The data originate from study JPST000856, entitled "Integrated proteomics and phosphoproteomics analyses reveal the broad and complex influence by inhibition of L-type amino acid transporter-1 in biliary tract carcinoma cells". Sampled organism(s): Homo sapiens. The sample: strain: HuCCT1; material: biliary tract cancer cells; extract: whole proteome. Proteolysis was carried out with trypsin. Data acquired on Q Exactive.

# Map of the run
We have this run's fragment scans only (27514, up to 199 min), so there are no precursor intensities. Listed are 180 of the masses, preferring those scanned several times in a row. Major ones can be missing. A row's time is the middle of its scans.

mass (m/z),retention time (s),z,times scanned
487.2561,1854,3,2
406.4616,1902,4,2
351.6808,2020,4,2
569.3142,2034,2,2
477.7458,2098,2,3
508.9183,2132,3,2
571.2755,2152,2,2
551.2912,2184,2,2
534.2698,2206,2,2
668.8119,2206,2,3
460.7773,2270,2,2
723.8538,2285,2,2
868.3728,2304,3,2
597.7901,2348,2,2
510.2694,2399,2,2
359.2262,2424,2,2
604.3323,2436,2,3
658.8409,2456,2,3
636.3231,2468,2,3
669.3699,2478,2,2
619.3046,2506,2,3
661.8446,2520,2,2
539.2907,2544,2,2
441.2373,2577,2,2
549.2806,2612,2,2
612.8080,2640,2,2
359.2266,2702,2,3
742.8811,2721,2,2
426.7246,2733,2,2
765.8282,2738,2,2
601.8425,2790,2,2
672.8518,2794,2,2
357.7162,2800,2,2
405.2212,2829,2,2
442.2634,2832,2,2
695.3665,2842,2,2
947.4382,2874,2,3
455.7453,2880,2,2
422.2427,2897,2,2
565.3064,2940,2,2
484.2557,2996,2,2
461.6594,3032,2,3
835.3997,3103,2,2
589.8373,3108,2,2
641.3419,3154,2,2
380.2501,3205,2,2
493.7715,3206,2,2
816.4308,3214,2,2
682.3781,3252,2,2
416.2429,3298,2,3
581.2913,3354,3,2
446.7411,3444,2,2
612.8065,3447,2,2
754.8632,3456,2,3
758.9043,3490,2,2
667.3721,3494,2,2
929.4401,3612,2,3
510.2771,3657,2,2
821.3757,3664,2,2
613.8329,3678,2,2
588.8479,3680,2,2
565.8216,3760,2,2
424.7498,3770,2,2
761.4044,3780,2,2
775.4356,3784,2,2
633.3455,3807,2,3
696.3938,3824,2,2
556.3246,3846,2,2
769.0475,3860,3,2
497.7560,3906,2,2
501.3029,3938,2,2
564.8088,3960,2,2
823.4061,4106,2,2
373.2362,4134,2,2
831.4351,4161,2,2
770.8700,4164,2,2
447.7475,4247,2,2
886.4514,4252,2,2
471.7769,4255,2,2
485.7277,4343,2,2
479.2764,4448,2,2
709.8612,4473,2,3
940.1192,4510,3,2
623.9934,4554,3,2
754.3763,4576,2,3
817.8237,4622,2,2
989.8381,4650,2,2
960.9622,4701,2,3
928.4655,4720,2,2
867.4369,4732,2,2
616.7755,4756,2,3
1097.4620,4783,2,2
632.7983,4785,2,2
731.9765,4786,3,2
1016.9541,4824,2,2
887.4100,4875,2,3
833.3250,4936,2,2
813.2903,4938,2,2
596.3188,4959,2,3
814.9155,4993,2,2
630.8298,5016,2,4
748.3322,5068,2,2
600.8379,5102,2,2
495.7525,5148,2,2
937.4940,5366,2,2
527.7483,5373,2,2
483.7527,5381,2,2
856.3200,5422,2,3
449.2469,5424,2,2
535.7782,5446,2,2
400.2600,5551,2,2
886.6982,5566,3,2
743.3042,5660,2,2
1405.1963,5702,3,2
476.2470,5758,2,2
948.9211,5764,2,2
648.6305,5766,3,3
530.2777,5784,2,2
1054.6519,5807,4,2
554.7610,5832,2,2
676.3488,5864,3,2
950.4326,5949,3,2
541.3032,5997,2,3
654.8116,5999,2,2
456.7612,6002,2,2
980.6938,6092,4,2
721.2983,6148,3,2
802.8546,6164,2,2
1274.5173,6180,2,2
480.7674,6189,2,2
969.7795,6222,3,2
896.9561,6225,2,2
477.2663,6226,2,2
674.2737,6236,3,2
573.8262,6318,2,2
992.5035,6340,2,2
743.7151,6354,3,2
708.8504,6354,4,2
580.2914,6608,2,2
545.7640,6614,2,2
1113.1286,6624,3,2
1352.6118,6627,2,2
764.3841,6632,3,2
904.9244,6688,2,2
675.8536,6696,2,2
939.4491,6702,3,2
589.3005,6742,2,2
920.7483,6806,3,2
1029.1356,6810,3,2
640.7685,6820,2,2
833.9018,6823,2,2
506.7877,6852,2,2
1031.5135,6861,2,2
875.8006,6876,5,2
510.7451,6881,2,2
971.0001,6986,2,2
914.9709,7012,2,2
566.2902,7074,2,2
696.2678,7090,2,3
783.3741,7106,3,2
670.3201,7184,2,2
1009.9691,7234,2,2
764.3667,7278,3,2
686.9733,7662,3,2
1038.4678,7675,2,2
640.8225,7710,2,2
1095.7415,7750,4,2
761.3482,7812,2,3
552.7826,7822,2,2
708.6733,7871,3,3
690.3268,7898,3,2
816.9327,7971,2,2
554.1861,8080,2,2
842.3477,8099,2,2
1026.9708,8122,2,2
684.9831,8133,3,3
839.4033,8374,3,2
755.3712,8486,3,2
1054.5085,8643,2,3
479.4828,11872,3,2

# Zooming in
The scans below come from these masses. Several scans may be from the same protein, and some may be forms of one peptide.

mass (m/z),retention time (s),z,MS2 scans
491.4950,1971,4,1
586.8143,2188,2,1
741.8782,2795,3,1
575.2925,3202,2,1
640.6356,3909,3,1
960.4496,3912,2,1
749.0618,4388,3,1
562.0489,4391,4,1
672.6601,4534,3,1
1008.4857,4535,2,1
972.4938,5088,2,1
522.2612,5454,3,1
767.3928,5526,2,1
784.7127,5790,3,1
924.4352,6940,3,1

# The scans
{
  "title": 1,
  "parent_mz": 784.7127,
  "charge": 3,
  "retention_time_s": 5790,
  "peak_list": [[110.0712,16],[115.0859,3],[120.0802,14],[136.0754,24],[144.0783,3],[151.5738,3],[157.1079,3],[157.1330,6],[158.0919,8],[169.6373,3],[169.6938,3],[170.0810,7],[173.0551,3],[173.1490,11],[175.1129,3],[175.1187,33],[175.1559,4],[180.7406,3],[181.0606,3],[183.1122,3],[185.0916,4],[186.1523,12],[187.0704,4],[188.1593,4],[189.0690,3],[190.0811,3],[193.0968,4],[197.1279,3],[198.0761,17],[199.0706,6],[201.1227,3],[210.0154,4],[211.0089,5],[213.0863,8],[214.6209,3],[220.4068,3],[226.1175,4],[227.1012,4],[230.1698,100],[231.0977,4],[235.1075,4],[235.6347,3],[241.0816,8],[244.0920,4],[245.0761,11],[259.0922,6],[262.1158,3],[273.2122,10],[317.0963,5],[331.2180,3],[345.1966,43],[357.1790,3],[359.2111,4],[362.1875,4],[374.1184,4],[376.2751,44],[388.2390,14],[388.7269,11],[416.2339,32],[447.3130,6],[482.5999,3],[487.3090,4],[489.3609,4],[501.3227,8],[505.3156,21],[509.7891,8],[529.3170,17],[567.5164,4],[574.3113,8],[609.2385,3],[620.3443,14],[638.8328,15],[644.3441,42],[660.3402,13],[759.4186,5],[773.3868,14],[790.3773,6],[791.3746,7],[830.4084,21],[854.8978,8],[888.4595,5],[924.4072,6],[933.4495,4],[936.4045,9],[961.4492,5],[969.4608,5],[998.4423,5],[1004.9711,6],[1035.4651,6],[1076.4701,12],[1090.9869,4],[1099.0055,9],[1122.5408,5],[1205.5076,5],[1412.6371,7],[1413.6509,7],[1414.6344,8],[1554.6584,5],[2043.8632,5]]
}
Marked peaks: 376.2751 y1, 505.3156 y2, 620.3443 y3, 388.7269 y4^2, 509.7891 y6^2, 574.3113 y7^2, 638.8328 y8^2, 790.3773 y11^2, 854.8978 y12^2, 345.1966 b1, 416.2339 b2, 529.3170 b3, 644.3441 b4, 773.3868 b5, 830.4084 b6, 961.4492 b7, 1076.4701 b8, 1205.5076 b9, 924.4072 b14^2, 487.3090 y2-H2O, 759.4186 y4-NH3, 888.4595 y5-NH3, 388.2390 a2, 501.3227 a3, 933.4495 a7, 187.0704 internal-Q(+0.98)G, 189.0690 internal-GM, 231.0977 internal-EE-CO, 241.0816 internal-EE-H2O, 245.0761 internal-N(+0.98)Q(+0.98), 259.0922 internal-EE, 374.1184 internal-DEE, 230.1698 intact tag
Candidates:
1. (+229.16)-DAIN(+0.98)Q(+0.98)GMDEELERDEK(+229.16) (very high, 99%)

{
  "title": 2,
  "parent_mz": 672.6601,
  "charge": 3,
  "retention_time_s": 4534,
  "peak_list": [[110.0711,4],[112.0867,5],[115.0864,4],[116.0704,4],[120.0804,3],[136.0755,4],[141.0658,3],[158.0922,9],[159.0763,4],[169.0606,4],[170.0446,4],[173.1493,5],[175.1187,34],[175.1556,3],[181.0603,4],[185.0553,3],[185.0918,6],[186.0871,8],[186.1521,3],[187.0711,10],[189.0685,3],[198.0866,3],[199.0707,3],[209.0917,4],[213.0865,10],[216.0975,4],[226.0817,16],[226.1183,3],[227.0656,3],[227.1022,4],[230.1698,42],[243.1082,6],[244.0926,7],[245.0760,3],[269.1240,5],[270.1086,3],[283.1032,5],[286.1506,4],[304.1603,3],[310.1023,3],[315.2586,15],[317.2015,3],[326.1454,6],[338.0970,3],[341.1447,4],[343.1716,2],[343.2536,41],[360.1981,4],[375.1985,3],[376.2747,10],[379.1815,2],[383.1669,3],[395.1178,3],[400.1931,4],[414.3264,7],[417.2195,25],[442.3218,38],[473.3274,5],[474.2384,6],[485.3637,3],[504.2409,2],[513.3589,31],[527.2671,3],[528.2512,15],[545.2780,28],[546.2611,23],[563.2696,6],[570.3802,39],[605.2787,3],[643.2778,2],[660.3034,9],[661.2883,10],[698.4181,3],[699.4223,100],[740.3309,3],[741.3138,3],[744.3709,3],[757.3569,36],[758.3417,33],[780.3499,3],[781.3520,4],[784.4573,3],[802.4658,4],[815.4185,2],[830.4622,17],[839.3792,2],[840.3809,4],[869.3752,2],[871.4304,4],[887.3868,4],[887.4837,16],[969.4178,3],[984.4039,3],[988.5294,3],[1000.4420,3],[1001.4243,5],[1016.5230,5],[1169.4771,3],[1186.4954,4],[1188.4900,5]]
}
Marked peaks: 175.1187 y1, 360.1981 y3, 417.2195 y4, 546.2611 y5, 661.2883 y6, 758.3417 y7, 887.3868 y8, 1001.4243 y9, 1186.4954 y11, 343.2536 b1, 442.3218 b2, 513.3589 b3, 570.3802 b4, 699.4223 b5, 830.4622 b6, 887.4837 b7, 158.0922 y1-NH3, 286.1506 y2-NH3, 343.1716 y3-NH3, 400.1931 y4-NH3, 643.2778 y6-H2O, 740.3309 y7-H2O, 741.3138 y7-NH3, 869.3752 y8-H2O, 984.4039 y9-NH3, 1169.4771 y11-NH3, 315.2586 a1, 414.3264 a2, 485.3637 a3, 802.4658 a6, 159.0763 internal-GE-CO, 169.0606 internal-GE-H2O, 185.0918 internal-PD-CO, 186.0871 internal-GQ, 187.0711 internal-GE, 189.0685 internal-MG, 209.0917 internal-EP-H2O, 213.0865 internal-PD, 216.0975 internal-NE-CO, 226.0817 internal-NE-H2O, 227.1022 internal-EP, 243.1082 internal-QN, 244.0926 internal-NE, 245.0760 internal-DQ(+0.98), 341.1447 internal-NEP, 112.0867 immonium R-NH3, 230.1698 intact tag
Candidates:
1. (+229.16)-LVAGEMGQNEPDQ(+0.98)GGQR (very low, 20%)
2. (+229.16)-LVAGEMGQN(+0.98)EPDQGGQR (very low, 20%)
3. (+229.16)-LVAGEMGQ(+0.98)NEPDQGGQR (very low, 15%)
4. none of these (low, 45%)
Too few site-determining ions to place the modification firmly.

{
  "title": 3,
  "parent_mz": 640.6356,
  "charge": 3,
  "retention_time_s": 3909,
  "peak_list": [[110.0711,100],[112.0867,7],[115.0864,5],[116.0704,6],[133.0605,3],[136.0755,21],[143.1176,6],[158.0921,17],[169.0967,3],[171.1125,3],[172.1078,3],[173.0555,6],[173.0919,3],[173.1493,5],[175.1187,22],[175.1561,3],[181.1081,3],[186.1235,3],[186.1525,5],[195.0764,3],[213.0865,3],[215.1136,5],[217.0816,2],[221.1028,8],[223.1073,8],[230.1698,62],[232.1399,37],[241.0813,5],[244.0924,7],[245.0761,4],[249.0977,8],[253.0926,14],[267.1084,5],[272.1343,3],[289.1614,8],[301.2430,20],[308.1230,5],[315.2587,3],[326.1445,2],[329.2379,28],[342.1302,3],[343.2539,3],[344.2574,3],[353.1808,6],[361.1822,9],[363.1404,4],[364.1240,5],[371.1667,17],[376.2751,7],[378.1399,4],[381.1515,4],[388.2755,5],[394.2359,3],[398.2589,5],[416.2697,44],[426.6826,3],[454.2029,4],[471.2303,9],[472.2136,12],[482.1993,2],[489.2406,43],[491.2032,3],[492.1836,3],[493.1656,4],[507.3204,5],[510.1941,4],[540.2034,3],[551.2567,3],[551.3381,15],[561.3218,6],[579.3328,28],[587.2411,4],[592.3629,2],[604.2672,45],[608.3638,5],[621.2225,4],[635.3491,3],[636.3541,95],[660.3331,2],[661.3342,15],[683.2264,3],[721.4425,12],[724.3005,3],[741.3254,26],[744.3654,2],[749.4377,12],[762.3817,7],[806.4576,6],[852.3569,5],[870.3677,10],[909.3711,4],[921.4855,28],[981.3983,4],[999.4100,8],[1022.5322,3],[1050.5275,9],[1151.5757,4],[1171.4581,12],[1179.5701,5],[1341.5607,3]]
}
Marked peaks: 175.1187 y1, 232.1399 y2, 361.1822 y3, 489.2406 y4, 604.2672 y5, 741.3254 y6, 371.1667 y6^2, 870.3677 y7, 999.4100 y8, 1171.4581 y10, 1341.5607 y12, 329.2379 b1, 416.2697 b2, 579.3328 b3, 636.3541 b4, 749.4377 b5, 806.4576 b6, 921.4855 b7, 1050.5275 b8, 1179.5701 b9, 158.0921 y1-NH3, 215.1136 y2-NH3, 471.2303 y4-H2O, 472.2136 y4-NH3, 587.2411 y5-NH3, 724.3005 y6-NH3, 852.3569 y7-H2O, 426.6826 y7-H2O^2, 981.3983 y8-H2O, 491.2032 y8-H2O^2, 398.2589 b2-H2O, 561.3218 b3-H2O, 301.2430 a1, 388.2755 a2, 551.3381 a3, 721.4425 a5, 1022.5322 a8, 1151.5757 a9, 143.1176 internal-GI-CO, 171.1125 internal-GI, 173.0555 internal-GD, 217.0816 internal-DE-CO, 244.0924 internal-DQ, 245.0761 internal-DE, 249.0977 internal-EH-H2O, 253.0926 internal-HD, 267.1084 internal-EH, 308.1230 internal-SYG, 381.1515 internal-HDQ, 510.1941 internal-EHDQ, 110.0711 immonium H, 112.0867 immonium R-NH3, 136.0755 immonium Y, 230.1698 intact tag
Candidates:
1. (+229.16)-VSYGIGDEEHDQEGR (very high, 99%)

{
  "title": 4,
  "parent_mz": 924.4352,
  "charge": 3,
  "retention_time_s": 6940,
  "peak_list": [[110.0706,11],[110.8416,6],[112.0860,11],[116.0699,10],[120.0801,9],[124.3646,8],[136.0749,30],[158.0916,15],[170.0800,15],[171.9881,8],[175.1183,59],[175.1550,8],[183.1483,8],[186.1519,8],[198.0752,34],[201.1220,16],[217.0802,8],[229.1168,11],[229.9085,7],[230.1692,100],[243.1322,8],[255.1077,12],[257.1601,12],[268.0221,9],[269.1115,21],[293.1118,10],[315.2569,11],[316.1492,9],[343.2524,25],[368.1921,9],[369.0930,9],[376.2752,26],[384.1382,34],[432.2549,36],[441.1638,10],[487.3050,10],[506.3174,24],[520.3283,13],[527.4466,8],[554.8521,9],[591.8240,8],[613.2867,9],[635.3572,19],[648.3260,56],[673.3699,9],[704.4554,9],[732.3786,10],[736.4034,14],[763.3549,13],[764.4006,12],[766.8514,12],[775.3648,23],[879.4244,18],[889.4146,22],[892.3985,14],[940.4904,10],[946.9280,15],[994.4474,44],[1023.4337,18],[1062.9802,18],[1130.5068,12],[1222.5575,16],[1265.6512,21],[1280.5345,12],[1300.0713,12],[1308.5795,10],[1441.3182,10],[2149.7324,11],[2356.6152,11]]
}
Marked peaks: 175.1183 y1, 432.2549 y4, 648.3260 y6, 763.3549 y7, 892.3985 y8, 1023.4337 y9, 1280.5345 y11, 775.3648 y13^2, 889.4146 y15^2, 946.9280 y16^2, 343.2524 b1, 506.3174 b2, 635.3572 b3, 764.4006 b4, 879.4244 b5, 994.4474 b6, 1222.5575 b8, 158.0916 y1-NH3, 257.1601 y2-NH3, 316.1492 y6-NH3^2, 766.8514 y13-NH3^2, 315.2569 a1, 736.4034 a4, 201.1220 internal-TV, 217.0802 internal-SE, 229.1168 internal-DL, 243.1322 internal-LE, 293.1118 internal-YE, 112.0860 immonium R-NH3, 136.0749 immonium Y, 230.1692 intact tag
Candidates:
1. (+229.16)-LYEEDDLDRLEQMEDSEGTVR (very high, 99%)

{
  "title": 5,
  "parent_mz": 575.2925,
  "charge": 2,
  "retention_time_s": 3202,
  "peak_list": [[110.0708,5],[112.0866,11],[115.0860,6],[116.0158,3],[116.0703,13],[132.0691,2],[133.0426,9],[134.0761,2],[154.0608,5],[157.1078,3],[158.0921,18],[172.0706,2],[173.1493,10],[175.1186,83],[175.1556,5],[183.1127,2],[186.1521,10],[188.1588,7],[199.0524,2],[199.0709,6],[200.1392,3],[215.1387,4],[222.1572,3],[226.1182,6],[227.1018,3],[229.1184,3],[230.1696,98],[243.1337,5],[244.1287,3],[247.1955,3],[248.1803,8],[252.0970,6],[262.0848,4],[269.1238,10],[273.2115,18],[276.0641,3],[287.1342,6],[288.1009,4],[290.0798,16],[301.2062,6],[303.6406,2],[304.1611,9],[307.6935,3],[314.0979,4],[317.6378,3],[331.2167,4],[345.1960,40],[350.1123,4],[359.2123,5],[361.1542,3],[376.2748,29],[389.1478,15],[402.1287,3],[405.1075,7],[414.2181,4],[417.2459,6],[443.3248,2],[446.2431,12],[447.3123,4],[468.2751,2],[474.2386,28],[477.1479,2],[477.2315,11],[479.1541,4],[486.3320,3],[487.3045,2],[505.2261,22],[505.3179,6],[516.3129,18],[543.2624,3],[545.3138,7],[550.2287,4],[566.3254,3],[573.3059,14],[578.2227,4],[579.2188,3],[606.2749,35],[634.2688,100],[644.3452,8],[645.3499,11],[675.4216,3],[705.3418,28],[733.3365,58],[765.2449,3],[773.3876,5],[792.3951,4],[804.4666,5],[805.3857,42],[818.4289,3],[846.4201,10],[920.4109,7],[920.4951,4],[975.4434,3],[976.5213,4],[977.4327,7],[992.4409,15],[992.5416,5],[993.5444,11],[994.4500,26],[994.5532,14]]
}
Marked peaks: 175.1186 y1, 304.1611 y2, 417.2459 y3, 516.3129 y4, 645.3499 y5, 805.3857 y6, 345.1960 b1, 505.2261 b2, 634.2688 b3, 733.3365 b4, 846.4201 b5, 157.1078 y1-H2O, 158.0921 y1-NH3, 287.1342 y2-NH3, 477.2315 a2, 606.2749 a3, 705.3418 a4, 818.4289 a5, 215.1387 internal-IE-CO, 229.1184 internal-EV, 243.1337 internal-IE, 262.0848 internal-C(+57.02)E-CO, 290.0798 internal-C(+57.02)E, 389.1478 internal-C(+57.02)EV, 112.0866 immonium R-NH3, 133.0426 immonium C(cam), 230.1696 intact tag
Candidates:
1. (+229.16)-DC(+57.02)EVIER (very high, 99%)

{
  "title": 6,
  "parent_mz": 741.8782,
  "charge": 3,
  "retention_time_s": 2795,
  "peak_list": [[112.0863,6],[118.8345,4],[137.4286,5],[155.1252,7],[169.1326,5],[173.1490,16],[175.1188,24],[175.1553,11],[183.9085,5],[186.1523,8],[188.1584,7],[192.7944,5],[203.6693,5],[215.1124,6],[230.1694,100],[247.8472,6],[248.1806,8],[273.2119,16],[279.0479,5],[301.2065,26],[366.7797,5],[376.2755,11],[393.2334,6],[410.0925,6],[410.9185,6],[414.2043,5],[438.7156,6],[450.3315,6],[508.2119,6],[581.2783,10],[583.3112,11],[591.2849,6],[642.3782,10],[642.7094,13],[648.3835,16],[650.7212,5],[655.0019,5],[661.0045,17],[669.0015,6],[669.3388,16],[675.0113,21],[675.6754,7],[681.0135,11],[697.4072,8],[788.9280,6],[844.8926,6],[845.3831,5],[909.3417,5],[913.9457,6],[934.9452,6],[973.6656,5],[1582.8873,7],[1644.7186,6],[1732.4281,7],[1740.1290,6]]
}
Marked peaks: no ion series assigned
Candidates: unknown

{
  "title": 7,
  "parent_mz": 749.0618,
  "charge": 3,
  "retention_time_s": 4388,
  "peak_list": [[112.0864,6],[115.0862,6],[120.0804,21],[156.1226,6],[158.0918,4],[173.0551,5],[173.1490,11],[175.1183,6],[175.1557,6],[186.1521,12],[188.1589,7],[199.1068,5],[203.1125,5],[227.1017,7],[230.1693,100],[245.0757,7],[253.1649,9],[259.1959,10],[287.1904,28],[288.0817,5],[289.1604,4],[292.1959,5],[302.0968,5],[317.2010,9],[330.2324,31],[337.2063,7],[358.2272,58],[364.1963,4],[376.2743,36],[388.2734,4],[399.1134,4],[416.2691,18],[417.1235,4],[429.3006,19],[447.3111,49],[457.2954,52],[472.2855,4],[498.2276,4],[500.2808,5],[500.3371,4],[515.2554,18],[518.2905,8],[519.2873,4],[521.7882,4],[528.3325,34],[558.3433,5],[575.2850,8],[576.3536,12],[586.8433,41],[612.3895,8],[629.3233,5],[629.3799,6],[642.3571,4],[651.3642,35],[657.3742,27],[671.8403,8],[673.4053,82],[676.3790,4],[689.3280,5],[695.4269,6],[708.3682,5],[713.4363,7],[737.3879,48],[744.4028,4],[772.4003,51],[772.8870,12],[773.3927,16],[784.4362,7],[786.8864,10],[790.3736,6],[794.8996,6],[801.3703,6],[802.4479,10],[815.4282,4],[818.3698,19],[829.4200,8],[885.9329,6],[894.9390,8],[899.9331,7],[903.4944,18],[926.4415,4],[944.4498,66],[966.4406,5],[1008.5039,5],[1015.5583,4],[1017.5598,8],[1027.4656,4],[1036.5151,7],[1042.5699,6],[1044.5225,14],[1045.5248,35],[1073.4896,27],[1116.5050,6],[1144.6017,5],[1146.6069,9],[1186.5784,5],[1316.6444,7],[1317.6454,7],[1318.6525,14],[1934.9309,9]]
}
Marked peaks: 376.2743 y1, 447.3111 y2, 576.3536 y3, 673.4053 y4, 337.2063 y4^2, 802.4479 y5, 903.4944 y6, 586.8433 y8^2, 651.3642 y9^2, 737.3879 y11^2, 794.8996 y12^2, 894.9390 y14^2, 287.1904 b1, 358.2272 b2, 457.2954 b3, 528.3325 b4, 657.3742 b5, 772.4003 b6, 829.4200 b7, 944.4498 b8, 1073.4896 b9, 1186.5784 b10, 671.8403 b11^2, 786.8864 b13^2, 899.9331 b15^2, 558.3433 y3-H2O, 784.4362 y5-H2O, 1042.5699 y7-NH3, 521.7882 y7-NH3^2, 642.3571 y9-H2O^2, 885.9329 y14-H2O^2, 926.4415 b8-H2O, 259.1959 a1, 330.2324 a2, 429.3006 a3, 500.3371 a4, 629.3799 a5, 744.4028 a6, 173.0551 internal-DG, 199.1068 internal-EP-CO, 227.1017 internal-EP, 245.0757 internal-ED, 288.0817 internal-DGD, 302.0968 internal-EDG, 417.1235 internal-EDGD, 500.2808 internal-ELRT, 112.0864 immonium R-NH3, 230.1693 intact tag
Candidates:
1. (+229.16)-GAVAEDGDELRTEPEAK(+229.16) (very high, 99%)

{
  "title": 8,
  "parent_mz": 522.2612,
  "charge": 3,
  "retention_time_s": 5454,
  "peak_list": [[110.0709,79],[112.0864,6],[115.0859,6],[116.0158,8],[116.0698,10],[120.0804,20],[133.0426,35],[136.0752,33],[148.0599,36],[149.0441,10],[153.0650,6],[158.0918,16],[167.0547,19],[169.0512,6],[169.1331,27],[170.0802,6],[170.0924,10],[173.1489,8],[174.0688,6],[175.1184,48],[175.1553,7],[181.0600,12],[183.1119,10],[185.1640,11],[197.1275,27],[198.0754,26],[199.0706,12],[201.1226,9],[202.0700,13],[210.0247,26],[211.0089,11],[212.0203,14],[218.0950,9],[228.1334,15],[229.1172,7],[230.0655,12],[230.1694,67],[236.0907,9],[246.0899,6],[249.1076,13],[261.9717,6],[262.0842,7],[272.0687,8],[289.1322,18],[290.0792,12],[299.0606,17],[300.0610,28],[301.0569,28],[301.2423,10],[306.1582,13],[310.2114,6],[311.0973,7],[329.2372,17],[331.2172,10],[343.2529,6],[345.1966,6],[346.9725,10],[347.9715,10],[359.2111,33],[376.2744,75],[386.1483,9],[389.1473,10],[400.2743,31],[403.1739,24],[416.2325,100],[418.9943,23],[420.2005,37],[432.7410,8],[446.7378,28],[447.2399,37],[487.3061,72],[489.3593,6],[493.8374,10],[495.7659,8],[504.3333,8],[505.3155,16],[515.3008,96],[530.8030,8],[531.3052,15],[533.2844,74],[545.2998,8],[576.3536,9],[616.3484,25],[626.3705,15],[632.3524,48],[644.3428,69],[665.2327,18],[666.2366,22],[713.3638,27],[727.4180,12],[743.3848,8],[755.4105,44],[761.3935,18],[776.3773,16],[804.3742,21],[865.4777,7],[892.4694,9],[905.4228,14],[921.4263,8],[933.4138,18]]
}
Marked peaks: 175.1184 y1, 306.1582 y2, 420.2005 y3, 533.2844 y4, 632.3524 y5, 761.3935 y6, 921.4263 y7, 359.2111 b1, 416.2325 b2, 515.3008 b3, 644.3428 b4, 804.3742 b5, 933.4138 b6, 158.0918 y1-NH3, 289.1322 y2-NH3, 403.1739 y3-NH3, 743.3848 y6-H2O, 331.2172 a1, 487.3061 a3, 616.3484 a4, 776.3773 a5, 905.4228 a6, 389.1473 internal-VEC(+57.02), 112.0864 immonium R-NH3, 133.0426 immonium C(cam), 230.1694 intact tag
Candidates:
1. (+229.16)-EGVEC(+57.02)EVINMR (very high, 99%)

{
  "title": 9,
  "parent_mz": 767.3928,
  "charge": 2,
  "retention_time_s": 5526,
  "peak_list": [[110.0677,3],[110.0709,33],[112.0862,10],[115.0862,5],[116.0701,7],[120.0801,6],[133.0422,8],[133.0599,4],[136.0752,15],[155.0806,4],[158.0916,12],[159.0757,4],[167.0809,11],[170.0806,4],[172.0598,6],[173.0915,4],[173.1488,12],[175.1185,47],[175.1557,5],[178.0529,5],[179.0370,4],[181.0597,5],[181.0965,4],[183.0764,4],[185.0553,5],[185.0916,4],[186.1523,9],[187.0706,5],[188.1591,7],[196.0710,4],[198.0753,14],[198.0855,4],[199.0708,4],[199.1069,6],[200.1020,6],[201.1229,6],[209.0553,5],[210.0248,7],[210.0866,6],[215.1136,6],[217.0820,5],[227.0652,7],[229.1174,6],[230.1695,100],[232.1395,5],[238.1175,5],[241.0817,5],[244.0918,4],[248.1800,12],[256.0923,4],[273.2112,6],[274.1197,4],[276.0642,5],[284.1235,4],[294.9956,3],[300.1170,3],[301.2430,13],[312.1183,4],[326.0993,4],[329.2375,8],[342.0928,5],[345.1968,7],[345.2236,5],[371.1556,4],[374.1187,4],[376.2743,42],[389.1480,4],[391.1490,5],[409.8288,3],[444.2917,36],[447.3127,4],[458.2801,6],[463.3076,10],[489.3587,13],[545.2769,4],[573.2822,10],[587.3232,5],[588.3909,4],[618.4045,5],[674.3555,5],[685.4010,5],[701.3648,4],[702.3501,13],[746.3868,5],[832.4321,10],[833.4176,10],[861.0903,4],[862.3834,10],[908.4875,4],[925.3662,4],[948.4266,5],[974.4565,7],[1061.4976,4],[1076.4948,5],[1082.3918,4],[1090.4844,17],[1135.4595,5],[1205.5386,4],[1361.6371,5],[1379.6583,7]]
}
Marked peaks: 175.1185 y1, 232.1395 y2, 444.2917 y4, 832.4321 y7, 1076.4948 y9, 1205.5386 y10, 329.2375 b1, 458.2801 b2, 587.3232 b3, 702.3501 b4, 862.3834 b5, 1090.4844 b7, 158.0916 y1-NH3, 215.1136 y2-NH3, 301.2430 a1, 674.3555 a4, 374.1187 internal-Q(+0.98)EN(+0.98), 389.1480 internal-N(+0.98)C(+57.02)I, 112.0862 immonium R-NH3, 133.0422 immonium C(cam), 230.1695 intact tag
Candidates:
1. (+229.16)-VQ(+0.98)EN(+0.98)C(+57.02)IDLVGR (very high, 99%)

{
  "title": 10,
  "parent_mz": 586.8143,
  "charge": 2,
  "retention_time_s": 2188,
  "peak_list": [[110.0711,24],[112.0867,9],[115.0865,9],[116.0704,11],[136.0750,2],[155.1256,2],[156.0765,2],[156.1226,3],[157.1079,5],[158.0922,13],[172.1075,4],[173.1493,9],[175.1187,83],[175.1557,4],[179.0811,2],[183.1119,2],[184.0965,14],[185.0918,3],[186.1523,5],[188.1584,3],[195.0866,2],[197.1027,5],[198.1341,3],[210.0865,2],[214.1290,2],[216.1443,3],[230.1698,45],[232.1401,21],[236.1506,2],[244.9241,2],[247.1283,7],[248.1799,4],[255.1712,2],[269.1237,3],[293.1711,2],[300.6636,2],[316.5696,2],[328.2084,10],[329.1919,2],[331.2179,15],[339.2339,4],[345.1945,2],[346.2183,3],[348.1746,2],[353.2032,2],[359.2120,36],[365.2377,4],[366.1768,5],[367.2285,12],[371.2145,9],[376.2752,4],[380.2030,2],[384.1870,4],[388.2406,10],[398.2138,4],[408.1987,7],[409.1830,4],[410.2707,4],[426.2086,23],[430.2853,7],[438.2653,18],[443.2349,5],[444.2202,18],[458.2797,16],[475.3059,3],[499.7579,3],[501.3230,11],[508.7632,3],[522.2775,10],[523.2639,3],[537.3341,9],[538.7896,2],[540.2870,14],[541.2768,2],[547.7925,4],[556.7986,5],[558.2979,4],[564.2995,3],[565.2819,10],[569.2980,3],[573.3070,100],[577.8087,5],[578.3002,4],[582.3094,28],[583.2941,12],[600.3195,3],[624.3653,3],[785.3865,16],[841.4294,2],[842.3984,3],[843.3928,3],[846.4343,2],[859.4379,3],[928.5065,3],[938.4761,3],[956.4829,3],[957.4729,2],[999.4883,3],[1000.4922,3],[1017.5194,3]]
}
Marked peaks: 175.1187 y1, 331.2179 y2, 388.2406 y3, 600.3195 y5, 300.6636 y5^2, 359.2120 b1, 458.2797 b2, 573.3070 b3, 785.3865 b5, 499.7579 b7^2, 157.1079 y1-H2O, 158.0922 y1-NH3, 371.2145 y3-NH3, 582.3094 y5-H2O, 583.2941 y5-NH3, 430.2853 a2, 577.8087 precursor-H2O^2, 578.3002 precursor-NH3^2, 214.1290 internal-GR, 426.2086 internal-PDGR, 112.0867 immonium R-NH3, 230.1698 intact tag
Candidates:
1. (+229.16)-EVDPDGRR (high, 95%)

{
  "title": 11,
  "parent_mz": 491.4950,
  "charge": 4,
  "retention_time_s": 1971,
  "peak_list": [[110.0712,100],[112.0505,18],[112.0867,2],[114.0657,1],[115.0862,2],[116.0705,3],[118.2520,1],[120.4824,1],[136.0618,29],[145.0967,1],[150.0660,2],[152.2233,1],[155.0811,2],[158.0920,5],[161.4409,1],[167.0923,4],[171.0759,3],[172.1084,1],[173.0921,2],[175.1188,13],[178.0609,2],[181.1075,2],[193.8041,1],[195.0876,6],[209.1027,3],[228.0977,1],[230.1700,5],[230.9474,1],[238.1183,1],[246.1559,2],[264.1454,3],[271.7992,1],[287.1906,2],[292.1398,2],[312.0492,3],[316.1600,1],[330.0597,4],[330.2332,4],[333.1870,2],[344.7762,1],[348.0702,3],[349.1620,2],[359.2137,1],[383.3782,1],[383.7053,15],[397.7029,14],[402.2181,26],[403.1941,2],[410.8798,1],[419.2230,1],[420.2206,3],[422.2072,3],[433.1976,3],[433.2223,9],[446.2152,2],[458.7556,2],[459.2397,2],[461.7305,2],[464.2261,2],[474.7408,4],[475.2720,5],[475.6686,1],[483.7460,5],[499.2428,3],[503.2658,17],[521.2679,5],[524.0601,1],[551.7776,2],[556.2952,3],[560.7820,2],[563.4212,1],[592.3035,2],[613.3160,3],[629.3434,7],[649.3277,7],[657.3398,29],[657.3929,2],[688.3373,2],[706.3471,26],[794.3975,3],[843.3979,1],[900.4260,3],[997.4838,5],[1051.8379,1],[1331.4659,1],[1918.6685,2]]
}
Marked peaks: 175.1188 y1, 246.1559 y2, 333.1870 y3, 420.2206 y4, 521.2679 y5, 592.3035 y6, 649.3277 y7, 706.3471 y8, 843.3979 y9, 422.2072 y9^2, 900.4260 y10, 997.4838 y11, 499.2428 y11^2, 287.1906 b1, 402.2181 b2, 503.2658 b3, 657.3398 b5, 794.3975 b6, 397.7029 b6^2, 433.2223 b7^2, 483.7460 b8^2, 560.7820 b10^2, 158.0920 y1-NH3, 316.1600 y3-NH3, 403.1941 y4-NH3, 688.3373 y8-H2O, 474.7408 b8-H2O^2, 551.7776 b10-H2O^2, 475.2720 a3, 629.3434 a5, 145.0967 internal-AT-CO, 155.0811 internal-PG, 167.0923 internal-GH-CO, 173.0921 internal-AT, 181.1075 internal-HA-CO, 195.0876 internal-GH, 209.1027 internal-HA, 292.1398 internal-PGH, 349.1620 internal-PGHG, 464.2261 internal-PGHAT, 110.0712 immonium H, 112.0867 immonium R-NH3, 230.1700 intact tag
Candidates:
1. (+229.16)-GDTPGHATPGHGGATSSAR (very high, 99%)

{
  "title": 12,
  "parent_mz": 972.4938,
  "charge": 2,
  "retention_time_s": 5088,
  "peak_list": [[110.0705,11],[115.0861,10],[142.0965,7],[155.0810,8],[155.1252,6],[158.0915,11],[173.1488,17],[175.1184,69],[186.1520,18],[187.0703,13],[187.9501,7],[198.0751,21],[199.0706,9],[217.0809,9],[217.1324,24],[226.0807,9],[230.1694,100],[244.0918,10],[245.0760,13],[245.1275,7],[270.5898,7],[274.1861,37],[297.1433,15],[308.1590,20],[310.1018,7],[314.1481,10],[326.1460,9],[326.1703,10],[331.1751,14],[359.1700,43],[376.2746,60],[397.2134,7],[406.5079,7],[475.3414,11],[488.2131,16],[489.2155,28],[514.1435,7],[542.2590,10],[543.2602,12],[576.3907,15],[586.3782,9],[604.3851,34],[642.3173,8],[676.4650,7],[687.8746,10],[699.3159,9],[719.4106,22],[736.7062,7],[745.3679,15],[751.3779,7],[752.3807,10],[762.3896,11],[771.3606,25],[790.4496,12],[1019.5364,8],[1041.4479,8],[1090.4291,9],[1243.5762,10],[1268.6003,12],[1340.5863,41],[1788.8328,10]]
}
Marked peaks: no ion series assigned
Candidates: no peptide assigned

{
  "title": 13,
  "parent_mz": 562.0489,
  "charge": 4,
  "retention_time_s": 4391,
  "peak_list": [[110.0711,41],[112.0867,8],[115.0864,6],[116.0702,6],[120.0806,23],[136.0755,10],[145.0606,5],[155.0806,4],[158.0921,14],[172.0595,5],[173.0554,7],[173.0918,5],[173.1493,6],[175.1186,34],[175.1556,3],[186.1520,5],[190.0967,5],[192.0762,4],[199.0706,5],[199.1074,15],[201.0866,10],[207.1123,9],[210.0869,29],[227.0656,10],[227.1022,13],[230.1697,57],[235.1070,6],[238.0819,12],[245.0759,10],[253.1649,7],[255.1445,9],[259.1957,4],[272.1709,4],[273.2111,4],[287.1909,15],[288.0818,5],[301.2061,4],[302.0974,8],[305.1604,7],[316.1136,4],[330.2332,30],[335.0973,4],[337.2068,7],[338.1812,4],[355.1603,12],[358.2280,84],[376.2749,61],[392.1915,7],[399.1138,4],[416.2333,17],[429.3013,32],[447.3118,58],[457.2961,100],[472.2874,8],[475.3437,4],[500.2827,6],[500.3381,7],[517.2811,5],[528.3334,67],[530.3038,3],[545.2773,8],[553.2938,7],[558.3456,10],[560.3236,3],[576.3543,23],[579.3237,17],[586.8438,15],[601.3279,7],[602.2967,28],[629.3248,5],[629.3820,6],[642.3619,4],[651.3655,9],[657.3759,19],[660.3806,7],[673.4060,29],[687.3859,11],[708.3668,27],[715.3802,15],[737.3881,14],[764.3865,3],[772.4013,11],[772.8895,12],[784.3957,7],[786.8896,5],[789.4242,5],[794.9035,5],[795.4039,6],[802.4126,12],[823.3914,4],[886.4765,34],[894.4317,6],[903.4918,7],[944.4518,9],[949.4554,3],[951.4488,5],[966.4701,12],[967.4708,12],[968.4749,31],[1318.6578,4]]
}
The same neutral mass as scan 7, at another charge and at about the same time. Recurring here: scan 7's y3, y4, y4^2, y6, y8^2, y9^2, y11^2 and y12^2.
Marked peaks: 376.2749 y1, 447.3118 y2, 576.3543 y3, 673.4060 y4, 337.2068 y4^2, 903.4918 y6, 530.3038 y7^2, 586.8438 y8^2, 651.3655 y9^2, 737.3881 y11^2, 794.9035 y12^2, 287.1909 b1, 358.2280 b2, 457.2961 b3, 528.3334 b4, 657.3759 b5, 772.4013 b6, 944.4518 b8, 786.8896 b13^2, 558.3456 y3-H2O, 886.4765 y6-NH3, 642.3619 y9-H2O^2, 259.1957 a1, 330.2332 a2, 429.3013 a3, 500.3381 a4, 629.3820 a5, 145.0606 internal-DG-CO, 173.0554 internal-DG, 173.0918 internal-AE-CO, 199.1074 internal-EP-CO, 201.0866 internal-AE, 227.0656 internal-ED-H2O, 227.1022 internal-EP, 245.0759 internal-ED, 288.0818 internal-DGD, 302.0974 internal-EDG, 316.1136 internal-AED, 500.2827 internal-ELRT, 112.0867 immonium R-NH3, 230.1697 intact tag, 795.4039 y12^2 iso1
Candidates:
1. (+229.16)-GAVAEDGDELRTEPEAK(+229.16) (very high, 99%)

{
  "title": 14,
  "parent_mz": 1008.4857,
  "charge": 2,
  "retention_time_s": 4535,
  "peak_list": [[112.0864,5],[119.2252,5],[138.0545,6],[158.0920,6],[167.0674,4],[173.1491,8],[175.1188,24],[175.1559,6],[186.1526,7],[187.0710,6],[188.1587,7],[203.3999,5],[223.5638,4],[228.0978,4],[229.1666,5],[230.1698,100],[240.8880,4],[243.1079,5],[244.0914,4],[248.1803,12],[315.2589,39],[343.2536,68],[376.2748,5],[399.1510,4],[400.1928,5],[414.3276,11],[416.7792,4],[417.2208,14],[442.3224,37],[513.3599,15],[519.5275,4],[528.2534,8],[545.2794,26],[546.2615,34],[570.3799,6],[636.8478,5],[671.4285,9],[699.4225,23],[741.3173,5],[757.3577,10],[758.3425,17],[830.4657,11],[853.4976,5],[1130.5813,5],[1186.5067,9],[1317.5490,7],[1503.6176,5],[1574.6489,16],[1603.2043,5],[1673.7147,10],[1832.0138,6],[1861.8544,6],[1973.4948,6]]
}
Marked peaks: 175.1188 y1, 417.2208 y4, 546.2615 y5, 758.3425 y7, 1186.5067 y11, 1317.5490 y12, 1503.6176 y14, 1574.6489 y15, 1673.7147 y16, 343.2536 b1, 442.3224 b2, 513.3599 b3, 570.3799 b4, 699.4225 b5, 830.4657 b6, 158.0920 y1-NH3, 400.1928 y4-NH3, 741.3173 y7-NH3, 315.2589 a1, 414.3276 a2, 671.4285 a5, 187.0710 internal-GE, 243.1079 internal-QN, 244.0914 internal-NE, 399.1510 internal-PDQ(+0.98)G, 112.0864 immonium R-NH3, 230.1698 intact tag
Candidates:
1. (+229.16)-LVAGEMGQNEPDQ(+0.98)GGQR (low, 50%)
2. (+229.16)-LVAGEMGQN(+0.98)EPDQGGQR (very low, 25%)
3. (+229.16)-LVAGEMGQ(+0.98)NEPDQGGQR (very low, 15%)
Too few site-determining ions to place the modification firmly.

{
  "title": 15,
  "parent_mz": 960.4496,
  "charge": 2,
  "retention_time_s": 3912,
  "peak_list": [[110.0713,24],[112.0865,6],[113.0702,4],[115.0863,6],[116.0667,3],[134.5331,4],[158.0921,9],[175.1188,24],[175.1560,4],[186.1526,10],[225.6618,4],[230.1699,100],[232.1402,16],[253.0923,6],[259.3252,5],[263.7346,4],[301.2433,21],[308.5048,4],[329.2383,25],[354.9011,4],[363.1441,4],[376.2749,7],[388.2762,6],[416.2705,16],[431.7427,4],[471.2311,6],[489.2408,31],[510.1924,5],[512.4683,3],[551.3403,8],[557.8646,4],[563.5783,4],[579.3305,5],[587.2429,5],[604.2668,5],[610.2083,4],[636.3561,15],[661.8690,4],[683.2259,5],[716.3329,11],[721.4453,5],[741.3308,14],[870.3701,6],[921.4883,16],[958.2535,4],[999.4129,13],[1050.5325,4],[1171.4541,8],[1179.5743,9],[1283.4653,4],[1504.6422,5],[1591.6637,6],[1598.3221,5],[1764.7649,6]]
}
Same neutral mass as scan 3, in a different charge state and at about the same time. Shared peaks include that scan's y1, y2, y4, y5, y6, y7, y8 and y10.
Marked peaks: 175.1188 y1, 232.1402 y2, 489.2408 y4, 604.2668 y5, 741.3308 y6, 870.3701 y7, 999.4129 y8, 1171.4541 y10, 1504.6422 y13, 1591.6637 y14, 329.2383 b1, 416.2705 b2, 579.3305 b3, 636.3561 b4, 921.4883 b7, 1050.5325 b8, 1179.5743 b9, 716.3329 b11^2, 158.0921 y1-NH3, 471.2311 y4-H2O, 587.2429 y5-NH3, 301.2433 a1, 388.2762 a2, 551.3403 a3, 253.0923 internal-HD, 510.1924 internal-EHDQ, 110.0713 immonium H, 112.0865 immonium R-NH3, 230.1699 intact tag
Candidates:
1. (+229.16)-VSYGIGDEEHDQEGR (very high, 99%)

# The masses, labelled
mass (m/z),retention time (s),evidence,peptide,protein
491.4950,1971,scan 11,(+229.16)-GDTPGHATPGHGGATSSAR,SF3B1
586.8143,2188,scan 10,(+229.16)-EVDPDGRR,DNM1L
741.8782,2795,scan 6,not assigned,-
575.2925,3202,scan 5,(+229.16)-DC(+57.02)EVIER,DNM1L
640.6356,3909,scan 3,(+229.16)-VSYGIGDEEHDQEGR,APEX1
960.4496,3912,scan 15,(+229.16)-VSYGIGDEEHDQEGR,APEX1
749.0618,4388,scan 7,(+229.16)-GAVAEDGDELRTEPEAK(+229.16),APEX1
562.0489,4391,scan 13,(+229.16)-GAVAEDGDELRTEPEAK(+229.16),APEX1
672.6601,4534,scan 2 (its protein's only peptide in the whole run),(+229.16)-LVAGEMGQNEPDQ(+0.98)GGQR (only a guess),"HSD17B10, if the peptide is right (rests on one peptide)"
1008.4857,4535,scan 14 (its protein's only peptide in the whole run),(+229.16)-LVAGEMGQNEPDQ(+0.98)GGQR (site uncertain),HSD17B10 (rests on one peptide)
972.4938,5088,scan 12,not assigned,-
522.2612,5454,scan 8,(+229.16)-EGVEC(+57.02)EVINMR,PDHB
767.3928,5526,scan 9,(+229.16)-VQ(+0.98)EN(+0.98)C(+57.02)IDLVGR,SF3B1
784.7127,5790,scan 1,(+229.16)-DAIN(+0.98)Q(+0.98)GMDEELERDEK(+229.16),PDHB
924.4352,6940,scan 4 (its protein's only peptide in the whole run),(+229.16)-LYEEDDLDRLEQMEDSEGTVR,PPFIBP1 (or a close relative) (rests on one peptide)

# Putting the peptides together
- Scans 1 and 8: 2 peptides of Pyruvate dehydrogenase E1 component subunit beta, mitochondrial (PDHB, P11177). These scans cover residues 37-52 and 259-269 of its 359 residues.
- Scans 3, 7, 13 and 15: 2 peptides of DNA repair nuclease/redox regulator APEX1 (APEX1, P27695). These scans cover residues 8-24 and 142-156 of its 318 residues.
- Scans 5 and 10: 2 peptides of Dynamin-1-like protein (DNM1L, O00429). These scans cover residues 202-209 and 643-649 of its 736 residues.
- Scans 9 and 11: 2 peptides of Splicing factor 3B subunit 1 (SF3B1, O75533). These scans cover residues 271-289 and 1031-1041 of its 1304 residues.